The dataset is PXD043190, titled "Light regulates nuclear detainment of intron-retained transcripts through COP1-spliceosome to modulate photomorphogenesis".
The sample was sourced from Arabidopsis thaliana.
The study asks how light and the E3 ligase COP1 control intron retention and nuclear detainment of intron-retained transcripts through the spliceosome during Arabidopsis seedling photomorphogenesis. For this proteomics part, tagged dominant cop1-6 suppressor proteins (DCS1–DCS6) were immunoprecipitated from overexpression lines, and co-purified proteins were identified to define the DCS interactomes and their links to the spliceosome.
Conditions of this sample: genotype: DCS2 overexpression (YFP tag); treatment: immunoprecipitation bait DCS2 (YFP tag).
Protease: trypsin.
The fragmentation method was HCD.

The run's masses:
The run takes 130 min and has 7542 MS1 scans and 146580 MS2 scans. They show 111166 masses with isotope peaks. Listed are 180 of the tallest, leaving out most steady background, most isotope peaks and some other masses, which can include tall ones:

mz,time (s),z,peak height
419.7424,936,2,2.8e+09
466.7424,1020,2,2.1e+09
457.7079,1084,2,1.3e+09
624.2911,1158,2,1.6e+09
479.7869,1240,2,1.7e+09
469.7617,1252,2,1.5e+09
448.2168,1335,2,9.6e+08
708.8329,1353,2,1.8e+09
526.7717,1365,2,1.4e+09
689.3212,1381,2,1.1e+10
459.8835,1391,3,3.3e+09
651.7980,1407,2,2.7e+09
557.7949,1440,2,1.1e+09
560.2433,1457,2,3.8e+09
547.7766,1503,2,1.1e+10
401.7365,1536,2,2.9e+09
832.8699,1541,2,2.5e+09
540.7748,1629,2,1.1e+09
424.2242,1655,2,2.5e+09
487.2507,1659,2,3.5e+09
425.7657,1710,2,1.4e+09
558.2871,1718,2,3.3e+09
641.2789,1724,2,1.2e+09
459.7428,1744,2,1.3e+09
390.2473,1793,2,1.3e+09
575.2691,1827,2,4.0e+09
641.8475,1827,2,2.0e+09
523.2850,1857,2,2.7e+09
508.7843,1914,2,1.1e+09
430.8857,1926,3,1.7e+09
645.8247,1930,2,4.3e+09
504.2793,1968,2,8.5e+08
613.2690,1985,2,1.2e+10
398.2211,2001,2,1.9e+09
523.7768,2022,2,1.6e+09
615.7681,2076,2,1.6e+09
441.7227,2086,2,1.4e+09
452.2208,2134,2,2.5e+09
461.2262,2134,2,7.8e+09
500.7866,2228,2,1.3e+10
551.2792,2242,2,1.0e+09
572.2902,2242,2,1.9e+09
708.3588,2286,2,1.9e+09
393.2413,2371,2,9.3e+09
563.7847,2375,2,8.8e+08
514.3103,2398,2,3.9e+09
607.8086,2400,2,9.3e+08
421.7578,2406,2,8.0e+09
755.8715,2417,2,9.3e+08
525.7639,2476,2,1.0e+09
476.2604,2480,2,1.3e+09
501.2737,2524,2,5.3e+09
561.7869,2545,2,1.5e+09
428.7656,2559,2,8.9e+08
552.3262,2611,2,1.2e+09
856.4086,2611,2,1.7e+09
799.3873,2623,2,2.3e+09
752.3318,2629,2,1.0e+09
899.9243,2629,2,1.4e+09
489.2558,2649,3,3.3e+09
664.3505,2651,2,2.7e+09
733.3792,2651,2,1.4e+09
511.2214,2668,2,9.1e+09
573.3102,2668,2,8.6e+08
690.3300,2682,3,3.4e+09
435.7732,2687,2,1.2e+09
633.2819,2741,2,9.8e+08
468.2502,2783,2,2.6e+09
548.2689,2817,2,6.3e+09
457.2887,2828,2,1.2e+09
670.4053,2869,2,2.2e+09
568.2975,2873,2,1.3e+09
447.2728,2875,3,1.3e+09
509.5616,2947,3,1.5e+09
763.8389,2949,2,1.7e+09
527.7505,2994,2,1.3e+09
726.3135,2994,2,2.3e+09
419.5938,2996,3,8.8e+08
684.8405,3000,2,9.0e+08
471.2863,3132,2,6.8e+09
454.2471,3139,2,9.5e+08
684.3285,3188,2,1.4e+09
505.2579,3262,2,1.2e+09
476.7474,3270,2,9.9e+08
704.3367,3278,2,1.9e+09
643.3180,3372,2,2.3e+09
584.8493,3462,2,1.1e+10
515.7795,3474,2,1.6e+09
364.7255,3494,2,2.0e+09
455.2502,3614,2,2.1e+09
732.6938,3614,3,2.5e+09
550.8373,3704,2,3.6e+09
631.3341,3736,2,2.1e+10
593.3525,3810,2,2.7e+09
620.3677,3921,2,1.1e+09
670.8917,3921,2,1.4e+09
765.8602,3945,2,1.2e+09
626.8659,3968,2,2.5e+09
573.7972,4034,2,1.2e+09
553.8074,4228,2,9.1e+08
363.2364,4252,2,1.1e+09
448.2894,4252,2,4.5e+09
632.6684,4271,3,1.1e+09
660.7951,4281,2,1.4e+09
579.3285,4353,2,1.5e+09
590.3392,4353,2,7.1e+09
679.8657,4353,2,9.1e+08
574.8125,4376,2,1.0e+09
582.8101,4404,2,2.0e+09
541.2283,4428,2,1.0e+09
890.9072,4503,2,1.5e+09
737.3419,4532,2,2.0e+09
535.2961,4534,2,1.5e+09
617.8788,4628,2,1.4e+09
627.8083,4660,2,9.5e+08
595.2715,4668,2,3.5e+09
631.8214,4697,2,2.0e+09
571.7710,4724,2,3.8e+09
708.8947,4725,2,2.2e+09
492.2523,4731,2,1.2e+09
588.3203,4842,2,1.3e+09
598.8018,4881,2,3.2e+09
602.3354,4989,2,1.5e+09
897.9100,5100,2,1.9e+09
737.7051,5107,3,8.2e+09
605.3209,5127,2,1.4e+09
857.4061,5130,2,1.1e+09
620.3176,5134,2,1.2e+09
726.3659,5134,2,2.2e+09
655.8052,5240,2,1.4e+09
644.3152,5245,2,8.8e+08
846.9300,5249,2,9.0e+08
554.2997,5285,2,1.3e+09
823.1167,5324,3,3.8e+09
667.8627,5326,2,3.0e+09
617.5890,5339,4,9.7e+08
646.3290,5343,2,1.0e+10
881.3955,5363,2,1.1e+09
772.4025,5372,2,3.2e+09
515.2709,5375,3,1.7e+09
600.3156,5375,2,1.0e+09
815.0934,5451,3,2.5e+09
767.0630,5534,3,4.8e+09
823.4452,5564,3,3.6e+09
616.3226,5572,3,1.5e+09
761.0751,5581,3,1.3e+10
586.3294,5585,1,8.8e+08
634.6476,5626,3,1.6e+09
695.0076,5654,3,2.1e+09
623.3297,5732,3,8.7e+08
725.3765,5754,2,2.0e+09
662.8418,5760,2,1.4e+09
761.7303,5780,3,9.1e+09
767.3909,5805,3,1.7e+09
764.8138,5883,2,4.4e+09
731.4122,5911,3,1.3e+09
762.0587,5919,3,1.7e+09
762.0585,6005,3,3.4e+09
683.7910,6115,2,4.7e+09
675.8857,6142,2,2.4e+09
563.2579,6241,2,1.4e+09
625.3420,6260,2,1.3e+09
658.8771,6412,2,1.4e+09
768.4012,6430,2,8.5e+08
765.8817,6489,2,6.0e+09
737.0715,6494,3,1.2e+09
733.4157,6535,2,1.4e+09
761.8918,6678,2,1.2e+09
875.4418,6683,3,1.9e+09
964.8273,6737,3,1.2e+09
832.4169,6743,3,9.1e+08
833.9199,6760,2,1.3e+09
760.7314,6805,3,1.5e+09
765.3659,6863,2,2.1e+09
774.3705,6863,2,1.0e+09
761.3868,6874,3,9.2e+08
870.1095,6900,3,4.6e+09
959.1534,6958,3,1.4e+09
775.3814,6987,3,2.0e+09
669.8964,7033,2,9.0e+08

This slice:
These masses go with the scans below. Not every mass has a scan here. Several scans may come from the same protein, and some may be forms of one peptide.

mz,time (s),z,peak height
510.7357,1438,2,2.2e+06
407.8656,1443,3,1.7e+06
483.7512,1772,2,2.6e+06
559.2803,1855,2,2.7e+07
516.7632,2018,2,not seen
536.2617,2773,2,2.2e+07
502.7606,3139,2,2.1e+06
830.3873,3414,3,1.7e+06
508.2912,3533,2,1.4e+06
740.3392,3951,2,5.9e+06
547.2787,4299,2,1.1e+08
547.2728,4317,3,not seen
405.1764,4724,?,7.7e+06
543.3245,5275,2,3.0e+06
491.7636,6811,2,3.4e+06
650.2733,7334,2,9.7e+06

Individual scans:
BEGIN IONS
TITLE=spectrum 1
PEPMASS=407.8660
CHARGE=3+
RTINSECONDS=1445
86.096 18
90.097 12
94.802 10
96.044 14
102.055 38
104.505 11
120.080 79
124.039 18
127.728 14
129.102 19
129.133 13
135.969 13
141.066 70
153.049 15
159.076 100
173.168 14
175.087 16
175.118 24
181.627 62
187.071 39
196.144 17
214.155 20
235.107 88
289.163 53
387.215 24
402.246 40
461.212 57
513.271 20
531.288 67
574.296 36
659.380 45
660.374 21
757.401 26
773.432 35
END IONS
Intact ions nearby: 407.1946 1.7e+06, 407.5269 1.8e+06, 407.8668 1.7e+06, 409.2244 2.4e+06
Ion assignments: 175.118 -> y1 +R, 402.246 -> y3 +NL, 531.288 -> y4 +E, 659.380 -> y5 +K, 773.432 -> y6 +N, 387.215 -> y6^2, 187.071 -> b2 +GE, 513.271 -> y4-H2O, 159.076 -> a2, 86.096 -> L/I immonium, 102.055 -> E immonium, 120.080 -> F immonium
Candidates:
- GEDFNKENLR [almost certain]
Protein: DNA gyrase subunit B, chloroplastic (GYRBC, Q9SS38)

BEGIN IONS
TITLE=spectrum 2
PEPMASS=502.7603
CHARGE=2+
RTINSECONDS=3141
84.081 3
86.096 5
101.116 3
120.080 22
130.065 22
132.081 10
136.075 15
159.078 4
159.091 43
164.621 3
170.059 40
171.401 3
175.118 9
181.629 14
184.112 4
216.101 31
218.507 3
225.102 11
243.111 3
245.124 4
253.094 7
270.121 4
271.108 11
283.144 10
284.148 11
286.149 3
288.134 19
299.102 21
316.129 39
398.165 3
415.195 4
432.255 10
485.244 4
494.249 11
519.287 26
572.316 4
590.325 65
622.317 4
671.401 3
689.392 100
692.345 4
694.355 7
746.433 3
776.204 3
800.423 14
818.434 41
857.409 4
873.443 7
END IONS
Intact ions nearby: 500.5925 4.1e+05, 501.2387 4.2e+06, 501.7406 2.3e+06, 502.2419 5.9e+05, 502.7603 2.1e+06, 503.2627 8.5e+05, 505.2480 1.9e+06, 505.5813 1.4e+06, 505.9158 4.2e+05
Ion assignments: 175.118 -> y1 +R, 432.255 -> y4 +GLS, 519.287 -> y5 +S, 590.325 -> y6 +A, 689.392 -> y7 +V, 818.434 -> y8 +E, 316.129 -> b2 +WE, 415.195 -> b3 +V, 245.124 -> y2-NH3, 572.316 -> y6-H2O, 800.423 -> y8-H2O, 288.134 -> a2, 494.249 -> p-NH3^2, 86.096 -> L/I immonium, 159.091 -> W immonium
Candidates:
- WEVASGLSR [almost certain]
Protein: Peroxisomal membrane protein 11B (PEX11B, Q9STY0)

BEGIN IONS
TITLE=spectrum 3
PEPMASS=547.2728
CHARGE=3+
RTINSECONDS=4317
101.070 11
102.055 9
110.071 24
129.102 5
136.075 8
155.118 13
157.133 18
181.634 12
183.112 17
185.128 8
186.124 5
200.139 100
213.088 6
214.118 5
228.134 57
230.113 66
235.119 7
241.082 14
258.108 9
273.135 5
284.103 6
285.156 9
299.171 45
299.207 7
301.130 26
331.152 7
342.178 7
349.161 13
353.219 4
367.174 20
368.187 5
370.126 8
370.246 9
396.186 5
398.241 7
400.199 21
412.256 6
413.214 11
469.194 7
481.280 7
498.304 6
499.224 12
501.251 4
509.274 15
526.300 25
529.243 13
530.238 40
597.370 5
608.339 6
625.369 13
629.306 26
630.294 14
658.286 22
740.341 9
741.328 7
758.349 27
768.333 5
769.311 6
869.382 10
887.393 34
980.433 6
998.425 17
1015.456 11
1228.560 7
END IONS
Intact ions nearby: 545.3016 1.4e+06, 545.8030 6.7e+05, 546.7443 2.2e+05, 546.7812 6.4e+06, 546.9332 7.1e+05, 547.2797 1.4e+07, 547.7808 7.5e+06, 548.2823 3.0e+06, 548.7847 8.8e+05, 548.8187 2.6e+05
Ion assignments: 230.113 -> y2 +PN, 367.174 -> y3 +H, 530.238 -> y4 +Y, 629.306 -> y5 +V, 758.349 -> y6 +E, 887.393 -> y7 +E, 1015.456 -> y8 +Q, 1228.560 -> y11 +GGV, 228.134 -> b2 +NI, 299.171 -> b3 +A, 412.256 -> b4 +I, 526.300 -> b6 +GG, 625.369 -> b7 +V, 213.088 -> y2-NH3, 349.161 -> y3-H2O, 740.341 -> y6-H2O, 741.328 -> y6-NH3, 869.382 -> y7-H2O, 998.425 -> y8-NH3, 499.224 -> y8-H2O^2, 509.274 -> b6-NH3, 608.339 -> b7-NH3, 200.139 -> a2, 498.304 -> a6, 597.370 -> a7, 157.133 -> int(IA-CO), 185.128 -> int(IA), 214.118 -> int(GGV), 235.119 -> int(HP), 258.108 -> int(QE), 273.135 -> int(YH-CO), 285.156 -> int(GVQ), 301.130 -> int(YH), 342.178 -> int(GGVQ), 400.199 -> int(VYH), 529.243 -> int(EVYH), 101.070 -> Q immonium, 102.055 -> E immonium, 110.071 -> H immonium, 136.075 -> Y immonium
Candidates:
- NIAIGGVQEEVYHPN [almost certain]
Protein: Aquaporin TIP1-2 (TIP1-2, Q41963)

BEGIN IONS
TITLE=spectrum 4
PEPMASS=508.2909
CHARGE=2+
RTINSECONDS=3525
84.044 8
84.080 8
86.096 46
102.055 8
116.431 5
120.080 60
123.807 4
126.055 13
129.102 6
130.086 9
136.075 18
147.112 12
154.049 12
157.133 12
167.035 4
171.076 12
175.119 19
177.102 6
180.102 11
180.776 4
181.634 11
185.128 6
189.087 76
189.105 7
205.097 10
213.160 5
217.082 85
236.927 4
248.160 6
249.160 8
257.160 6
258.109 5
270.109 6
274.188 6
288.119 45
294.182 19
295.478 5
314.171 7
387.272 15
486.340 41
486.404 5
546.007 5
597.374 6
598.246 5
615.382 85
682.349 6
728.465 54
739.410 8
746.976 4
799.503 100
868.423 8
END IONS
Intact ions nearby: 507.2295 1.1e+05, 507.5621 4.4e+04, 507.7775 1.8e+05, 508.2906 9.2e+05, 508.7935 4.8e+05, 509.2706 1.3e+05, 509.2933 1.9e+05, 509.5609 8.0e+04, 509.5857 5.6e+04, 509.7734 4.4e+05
Ion assignments: 175.119 -> y1 +R, 274.188 -> y2 +V, 387.272 -> y3 +I, 486.340 -> y4 +V, 615.382 -> y5 +E, 728.465 -> y6 +L, 799.503 -> y7 +A, 217.082 -> b2 +SE, 288.119 -> b3 +A, 257.160 -> y2-NH3, 597.374 -> y5-H2O, 270.109 -> b3-H2O, 189.087 -> a2, 157.133 -> int(AL-CO), 185.128 -> int(AL), 213.160 -> int(VI), 314.171 -> int(EAL), 84.044 -> E-H2O immonium, 86.096 -> L/I immonium, 102.055 -> E immonium
Candidates:
- SEALEVIVR [almost certain]
Protein: DNA gyrase subunit B, chloroplastic (GYRBC, Q9SS38)

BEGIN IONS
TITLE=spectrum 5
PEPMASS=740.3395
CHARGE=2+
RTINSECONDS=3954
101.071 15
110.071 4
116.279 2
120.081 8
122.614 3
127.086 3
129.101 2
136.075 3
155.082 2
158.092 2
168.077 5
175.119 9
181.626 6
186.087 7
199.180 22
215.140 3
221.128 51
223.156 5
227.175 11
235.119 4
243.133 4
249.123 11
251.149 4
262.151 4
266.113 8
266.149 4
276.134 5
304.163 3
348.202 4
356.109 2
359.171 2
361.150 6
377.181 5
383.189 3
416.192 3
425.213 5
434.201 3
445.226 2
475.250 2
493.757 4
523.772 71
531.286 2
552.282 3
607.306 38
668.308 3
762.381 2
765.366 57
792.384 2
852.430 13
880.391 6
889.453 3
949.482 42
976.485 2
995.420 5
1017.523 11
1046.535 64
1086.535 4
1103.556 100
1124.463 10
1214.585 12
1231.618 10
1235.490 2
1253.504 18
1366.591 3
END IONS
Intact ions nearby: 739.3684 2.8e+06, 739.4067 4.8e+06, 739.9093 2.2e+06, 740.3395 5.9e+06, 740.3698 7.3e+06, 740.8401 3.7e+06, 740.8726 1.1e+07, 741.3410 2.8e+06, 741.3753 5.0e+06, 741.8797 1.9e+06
Ion assignments: 175.119 -> y1 +R, 262.151 -> y2 +S, 425.213 -> y3 +Y, 668.308 -> y5 +GW, 765.366 -> y6 +P, 383.189 -> y6^2, 880.391 -> y7 +D, 995.420 -> y8 +D, 1124.463 -> y9 +E, 1253.504 -> y10 +E, 1366.591 -> y11 +L, 227.175 -> b2 +IL, 158.092 -> y1-NH3, 1235.490 -> y10-H2O, 199.180 -> a2, 136.075 -> Y immonium
Candidates:
- ILEEDDPGWYSR [almost certain]
Protein: Acyl-CoA-binding domain-containing protein 4 (ACBP4, Q9MA55)

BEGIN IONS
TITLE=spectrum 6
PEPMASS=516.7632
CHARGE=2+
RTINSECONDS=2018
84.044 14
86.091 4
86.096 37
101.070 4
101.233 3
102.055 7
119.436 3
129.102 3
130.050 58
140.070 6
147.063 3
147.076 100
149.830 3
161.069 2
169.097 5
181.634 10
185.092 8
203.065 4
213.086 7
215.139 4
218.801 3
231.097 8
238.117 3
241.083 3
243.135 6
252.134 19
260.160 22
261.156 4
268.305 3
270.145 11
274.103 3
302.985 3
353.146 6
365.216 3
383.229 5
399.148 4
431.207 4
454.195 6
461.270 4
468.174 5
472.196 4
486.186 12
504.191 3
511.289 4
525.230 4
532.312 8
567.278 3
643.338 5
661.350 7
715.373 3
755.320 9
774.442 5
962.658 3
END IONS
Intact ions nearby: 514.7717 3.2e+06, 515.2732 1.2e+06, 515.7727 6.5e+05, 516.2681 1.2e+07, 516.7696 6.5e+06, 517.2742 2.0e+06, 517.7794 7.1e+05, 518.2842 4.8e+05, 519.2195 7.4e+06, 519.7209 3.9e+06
Ion assignments: 261.156 -> y2 +NK, 461.270 -> y4 +SL, 532.312 -> y5 +A, 661.350 -> y6 +E, 774.442 -> y7 +L, 129.102 -> y1-H2O, 643.338 -> y6-H2O, 241.083 -> b2-H2O, 102.055 -> a1, 231.097 -> a2, 84.044 -> E-H2O immonium, 86.096 -> L/I immonium
Candidates:
- EELEASLNK [almost certain]
Protein: Acyl-CoA-binding domain-containing protein 4 (ACBP4, Q9MA55)

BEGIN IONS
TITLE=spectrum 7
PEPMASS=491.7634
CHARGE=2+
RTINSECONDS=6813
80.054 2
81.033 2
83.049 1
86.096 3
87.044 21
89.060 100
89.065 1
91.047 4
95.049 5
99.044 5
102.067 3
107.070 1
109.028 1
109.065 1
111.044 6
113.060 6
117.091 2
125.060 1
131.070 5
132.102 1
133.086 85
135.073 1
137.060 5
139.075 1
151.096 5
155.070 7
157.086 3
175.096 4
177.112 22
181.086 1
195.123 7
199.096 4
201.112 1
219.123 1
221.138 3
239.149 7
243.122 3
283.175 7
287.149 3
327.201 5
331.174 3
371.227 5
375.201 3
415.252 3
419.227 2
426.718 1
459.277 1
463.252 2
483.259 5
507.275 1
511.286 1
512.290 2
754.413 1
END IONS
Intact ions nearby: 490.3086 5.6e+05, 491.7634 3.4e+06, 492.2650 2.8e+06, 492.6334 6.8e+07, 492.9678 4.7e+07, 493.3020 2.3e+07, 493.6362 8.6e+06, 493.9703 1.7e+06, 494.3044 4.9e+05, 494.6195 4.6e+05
Ion assignments: -
Candidates: unassigned

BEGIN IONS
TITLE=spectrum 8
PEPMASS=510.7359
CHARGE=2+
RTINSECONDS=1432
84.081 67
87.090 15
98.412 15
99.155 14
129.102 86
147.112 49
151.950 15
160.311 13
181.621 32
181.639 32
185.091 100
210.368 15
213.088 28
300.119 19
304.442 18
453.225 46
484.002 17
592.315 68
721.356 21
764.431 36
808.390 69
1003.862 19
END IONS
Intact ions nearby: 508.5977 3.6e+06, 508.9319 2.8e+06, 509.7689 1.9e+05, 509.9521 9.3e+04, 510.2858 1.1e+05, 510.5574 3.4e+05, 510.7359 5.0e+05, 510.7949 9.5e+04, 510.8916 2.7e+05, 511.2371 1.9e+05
Ion assignments: 147.112 -> y1 +K, 592.315 -> y5, 721.356 -> y6 +E, 808.390 -> y7 +S, 453.225 -> y8^2 +P, 213.088 -> b2 +DP, 300.119 -> b3 +S, 129.102 -> y1-H2O, 185.091 -> a2, 84.081 -> K-NH3 immonium
Candidates:
- DPSESMQVK [almost certain]
Protein: Acyl-CoA-binding domain-containing protein 4 (ACBP4, Q9MA55)

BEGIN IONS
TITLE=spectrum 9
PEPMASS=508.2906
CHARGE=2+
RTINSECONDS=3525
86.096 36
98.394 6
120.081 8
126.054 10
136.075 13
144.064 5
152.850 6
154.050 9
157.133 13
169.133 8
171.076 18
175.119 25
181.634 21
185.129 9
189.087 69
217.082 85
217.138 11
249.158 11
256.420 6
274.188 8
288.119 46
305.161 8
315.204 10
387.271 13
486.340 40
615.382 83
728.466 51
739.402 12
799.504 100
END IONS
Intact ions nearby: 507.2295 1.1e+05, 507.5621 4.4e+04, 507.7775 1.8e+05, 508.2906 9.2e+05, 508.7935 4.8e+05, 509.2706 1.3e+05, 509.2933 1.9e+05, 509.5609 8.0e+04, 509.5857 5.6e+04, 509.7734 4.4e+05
Same precursor as scan 4 and at about the same time. The peaks in common include that scan's b3, y1, y2, y3, y4, y5, y6 and y7.
Ion assignments: 175.119 -> y1 +R, 274.188 -> y2 +V, 387.271 -> y3 +I, 486.340 -> y4 +V, 615.382 -> y5 +E, 728.466 -> y6 +L, 799.504 -> y7 +A, 217.082 -> b2 +SE, 288.119 -> b3 +A, 189.087 -> a2, 157.133 -> int(AL-CO), 185.129 -> int(AL), 86.096 -> L/I immonium
Candidates:
- SEALEVIVR [almost certain]
Protein: DNA gyrase subunit B, chloroplastic (GYRBC, Q9SS38)

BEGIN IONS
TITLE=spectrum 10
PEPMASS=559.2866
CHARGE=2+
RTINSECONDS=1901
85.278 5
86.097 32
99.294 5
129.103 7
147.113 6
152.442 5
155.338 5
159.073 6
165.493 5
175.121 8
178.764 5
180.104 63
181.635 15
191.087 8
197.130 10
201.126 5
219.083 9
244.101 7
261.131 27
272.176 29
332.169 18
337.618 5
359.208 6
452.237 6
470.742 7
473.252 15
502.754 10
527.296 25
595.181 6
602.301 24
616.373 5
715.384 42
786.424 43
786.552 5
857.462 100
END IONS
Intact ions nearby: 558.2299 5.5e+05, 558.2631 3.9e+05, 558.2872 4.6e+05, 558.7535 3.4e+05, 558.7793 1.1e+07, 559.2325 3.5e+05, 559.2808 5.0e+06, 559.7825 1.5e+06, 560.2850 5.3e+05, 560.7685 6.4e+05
Ion assignments: 175.121 -> y1 +R, 272.176 -> y2 +P, 359.208 -> y3 +S, 473.252 -> y4 +N, 602.301 -> y5 +E, 715.384 -> y6 +L, 786.424 -> y7 +A, 857.462 -> y8 +A, 502.754 -> y9^2 +M[Oxidation], 261.131 -> b2 +LM[Oxidation], 332.169 -> b3 +A, 197.130 -> b2-CH4SO, 527.296 -> p-CH4SO^2, 191.087 -> int(M[Oxidation]A-CO), 219.083 -> int(M[Oxidation]A), 86.097 -> L/I immonium
Candidates:
- LM[Oxidation]AALENSPR [almost certain]
Protein: ARM repeat superfamily protein (IMB4, Q8W498)

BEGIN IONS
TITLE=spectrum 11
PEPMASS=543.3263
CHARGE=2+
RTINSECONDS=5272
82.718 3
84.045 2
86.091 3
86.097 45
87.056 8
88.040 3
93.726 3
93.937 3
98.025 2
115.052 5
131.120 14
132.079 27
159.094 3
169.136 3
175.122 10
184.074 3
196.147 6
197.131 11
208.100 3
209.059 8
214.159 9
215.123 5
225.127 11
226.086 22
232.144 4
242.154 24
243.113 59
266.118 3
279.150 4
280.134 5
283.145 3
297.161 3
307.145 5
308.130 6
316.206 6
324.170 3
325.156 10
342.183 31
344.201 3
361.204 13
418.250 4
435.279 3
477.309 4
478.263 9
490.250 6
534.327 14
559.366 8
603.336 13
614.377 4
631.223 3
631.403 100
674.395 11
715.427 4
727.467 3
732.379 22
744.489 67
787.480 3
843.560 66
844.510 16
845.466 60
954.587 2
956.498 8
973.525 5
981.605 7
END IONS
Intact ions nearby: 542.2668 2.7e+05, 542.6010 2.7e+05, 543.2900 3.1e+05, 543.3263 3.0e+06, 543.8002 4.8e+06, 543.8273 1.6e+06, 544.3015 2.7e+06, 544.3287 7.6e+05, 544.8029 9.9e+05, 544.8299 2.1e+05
Ion assignments: 175.122 -> y1 +R, 435.279 -> y3 +FL, 631.403 -> y5 +PV, 316.206 -> y5^2, 744.489 -> y6 +L, 843.560 -> y7 +V, 243.113 -> b2 +NQ, 342.183 -> b3 +V, 418.250 -> y3-NH3, 614.377 -> y5-NH3, 727.467 -> y6-NH3, 954.587 -> y8-NH3, 226.086 -> b2-NH3, 324.170 -> b3-H2O, 325.156 -> b3-NH3, 87.056 -> a1, 534.327 -> p-H2O^2, 169.136 -> int(PV-CO), 197.131 -> int(PV), 344.201 -> int(PVF), 84.045 -> Q-NH3 immonium, 86.097 -> L/I immonium
Candidates:
- NQVLPVFLR [almost certain]
Protein: ARM repeat superfamily protein (IMB4, Q8W498)

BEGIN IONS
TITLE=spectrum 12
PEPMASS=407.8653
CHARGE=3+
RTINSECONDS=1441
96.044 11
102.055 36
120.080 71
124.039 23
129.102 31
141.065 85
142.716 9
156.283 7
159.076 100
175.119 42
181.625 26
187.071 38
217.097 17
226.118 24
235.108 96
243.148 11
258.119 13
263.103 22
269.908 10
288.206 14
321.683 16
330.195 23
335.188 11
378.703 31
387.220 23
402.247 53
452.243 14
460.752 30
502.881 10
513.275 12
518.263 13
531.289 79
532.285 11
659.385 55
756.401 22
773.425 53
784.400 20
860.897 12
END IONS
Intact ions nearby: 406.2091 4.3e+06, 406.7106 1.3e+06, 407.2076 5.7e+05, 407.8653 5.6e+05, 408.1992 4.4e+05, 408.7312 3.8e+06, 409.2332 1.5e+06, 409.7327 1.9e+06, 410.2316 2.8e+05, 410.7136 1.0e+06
Same precursor as scan 1 and at about the same time. Shared peaks include that scan's b2, y1, y3, y4, y5, y6 and y6^2.
Ion assignments: 175.119 -> y1 +R, 288.206 -> y2 +L, 402.247 -> y3 +N, 531.289 -> y4 +E, 659.385 -> y5 +K, 330.195 -> y5^2, 773.425 -> y6 +N, 387.220 -> y6^2, 460.752 -> y7^2 +F, 518.263 -> y8^2 +D, 187.071 -> b2 +GE, 513.275 -> y4-H2O, 321.683 -> y5-NH3^2, 756.401 -> y6-NH3, 378.703 -> y6-NH3^2, 452.243 -> y7-NH3^2, 159.076 -> a2, 235.108 -> int(DF-CO), 263.103 -> int(DF), 102.055 -> E immonium, 120.080 -> F immonium
Candidates:
- GEDFNKENLR [almost certain]
Protein: DNA gyrase subunit B, chloroplastic (GYRBC, Q9SS38)

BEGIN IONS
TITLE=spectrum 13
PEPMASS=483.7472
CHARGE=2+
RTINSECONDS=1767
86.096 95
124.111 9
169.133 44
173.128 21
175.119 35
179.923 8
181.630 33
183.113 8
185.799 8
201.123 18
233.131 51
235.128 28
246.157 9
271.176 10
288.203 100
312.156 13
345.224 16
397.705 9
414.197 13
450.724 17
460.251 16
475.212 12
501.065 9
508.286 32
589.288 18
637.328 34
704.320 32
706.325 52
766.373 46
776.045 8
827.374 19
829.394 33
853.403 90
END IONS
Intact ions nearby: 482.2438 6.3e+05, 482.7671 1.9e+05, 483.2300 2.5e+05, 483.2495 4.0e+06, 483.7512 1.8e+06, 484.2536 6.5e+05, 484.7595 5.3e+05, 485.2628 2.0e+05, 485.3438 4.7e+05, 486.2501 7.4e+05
Ion assignments: 175.119 -> y1 +R, 246.157 -> y2 +A, 345.224 -> y3 +V, 508.286 -> y4 +Y, 637.328 -> y5 +E, 766.373 -> y6 +E, 853.403 -> y7 +S, 201.123 -> b2 +LS, 183.113 -> b2-H2O, 312.156 -> b3-H2O, 173.128 -> a2, 86.096 -> L/I immonium
Candidates:
- LSEEYVAR [almost certain]
Protein: Brefeldin A-inhibited guanine nucleotide-exchange protein 2 (BIG2, Q9LZX8)

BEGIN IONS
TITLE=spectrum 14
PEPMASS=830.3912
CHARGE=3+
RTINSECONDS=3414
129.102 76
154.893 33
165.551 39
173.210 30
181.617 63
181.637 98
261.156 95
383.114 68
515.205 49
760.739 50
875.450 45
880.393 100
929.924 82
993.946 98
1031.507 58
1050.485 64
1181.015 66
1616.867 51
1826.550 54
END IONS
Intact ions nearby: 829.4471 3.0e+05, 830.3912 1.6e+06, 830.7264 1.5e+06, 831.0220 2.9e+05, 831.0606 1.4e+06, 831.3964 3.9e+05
Ion assignments: 261.156 -> y2 +NK, 1181.015 -> y21^2, 880.393 -> b16^2, 929.924 -> b17^2 +V, 993.946 -> b18^2 +Q, 1050.485 -> b19^2 +I, 129.102 -> y1-H2O
Candidates:
- KGELTDGDAERDDDLEVQIENK [highly likely]
Protein: Brefeldin A-inhibited guanine nucleotide-exchange protein 2 (BIG2, Q9LZX8)

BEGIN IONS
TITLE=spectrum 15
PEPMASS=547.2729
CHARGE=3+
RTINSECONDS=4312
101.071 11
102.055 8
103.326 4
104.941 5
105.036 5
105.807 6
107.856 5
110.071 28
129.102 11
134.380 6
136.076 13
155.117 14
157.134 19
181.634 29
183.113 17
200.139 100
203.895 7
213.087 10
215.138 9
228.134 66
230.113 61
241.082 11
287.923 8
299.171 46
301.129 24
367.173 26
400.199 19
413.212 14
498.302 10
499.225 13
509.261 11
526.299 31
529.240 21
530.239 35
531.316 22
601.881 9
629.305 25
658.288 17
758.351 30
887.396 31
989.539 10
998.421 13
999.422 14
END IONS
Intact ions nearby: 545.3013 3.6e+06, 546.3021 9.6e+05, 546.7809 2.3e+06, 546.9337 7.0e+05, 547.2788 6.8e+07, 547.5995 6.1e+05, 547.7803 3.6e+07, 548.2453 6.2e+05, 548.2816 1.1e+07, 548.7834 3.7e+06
Same precursor as scan 3 and at about the same time. Recurring here: scan 3's b3, b6, y2, y3, y4, y5, y6 and y7.
Ion assignments: 230.113 -> y2 +PN, 367.173 -> y3 +H, 530.239 -> y4 +Y, 629.305 -> y5 +V, 758.351 -> y6 +E, 887.396 -> y7 +E, 509.261 -> y14^3, 228.134 -> b2 +NI, 299.171 -> b3 +A, 526.299 -> b6 +IGG, 213.087 -> y2-NH3, 998.421 -> y8-NH3, 499.225 -> y8-H2O^2, 200.139 -> a2, 498.302 -> a6, 301.129 -> int(YH), 400.199 -> int(VYH), 529.240 -> int(EVYH), 101.071 -> Q immonium, 102.055 -> E immonium, 110.071 -> H immonium, 136.076 -> Y immonium, 999.422 -> y8-NH3 isotope
Candidates:
- NIAIGGVQEEVYHPN [almost certain]
Protein: Aquaporin TIP1-2 (TIP1-2, Q41963)

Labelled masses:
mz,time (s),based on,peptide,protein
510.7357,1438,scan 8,DPSESMQVK,ACBP4
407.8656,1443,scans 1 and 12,GEDFNKENLR,GYRBC
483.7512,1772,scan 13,LSEEYVAR,BIG2
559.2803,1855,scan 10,LM[Oxidation]AALENSPR,IMB4
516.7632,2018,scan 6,EELEASLNK,ACBP4
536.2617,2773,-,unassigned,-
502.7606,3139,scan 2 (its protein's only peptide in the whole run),WEVASGLSR,PEX11B (rests on one peptide)
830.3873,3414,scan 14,KGELTDGDAERDDDLEVQIENK,BIG2
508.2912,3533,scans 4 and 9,SEALEVIVR,GYRBC
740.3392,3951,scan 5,ILEEDDPGWYSR,ACBP4
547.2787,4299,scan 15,NIAIGGVQEEVYHPN,TIP1-2
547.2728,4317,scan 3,NIAIGGVQEEVYHPN,TIP1-2
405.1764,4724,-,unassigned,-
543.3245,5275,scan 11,NQVLPVFLR,IMB4
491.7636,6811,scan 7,unassigned,-
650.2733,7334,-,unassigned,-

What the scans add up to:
- Scans 1, 4, 9 and 12: 2 peptides of DNA gyrase subunit B, chloroplastic (GYRBC, Q9SS38). These scans cover residues 212-220 and 573-582 of its 730 residues.
- Scans 5, 6 and 8: 3 peptides of Acyl-CoA-binding domain-containing protein 4 (ACBP4, Q9MA55). These scans cover residues 96-107, 265-273 and 555-563 of its 668 residues.
- Scans 10 and 11: 2 peptides of ARM repeat superfamily protein (IMB4, Q8W498). These scans cover residues 465-474 and 946-954 of its 1048 residues.
- Scans 13 and 14: 2 peptides of Brefeldin A-inhibited guanine nucleotide-exchange protein 2 (BIG2, Q9LZX8). These scans cover residues 323-344 and 1525-1532 of its 1793 residues.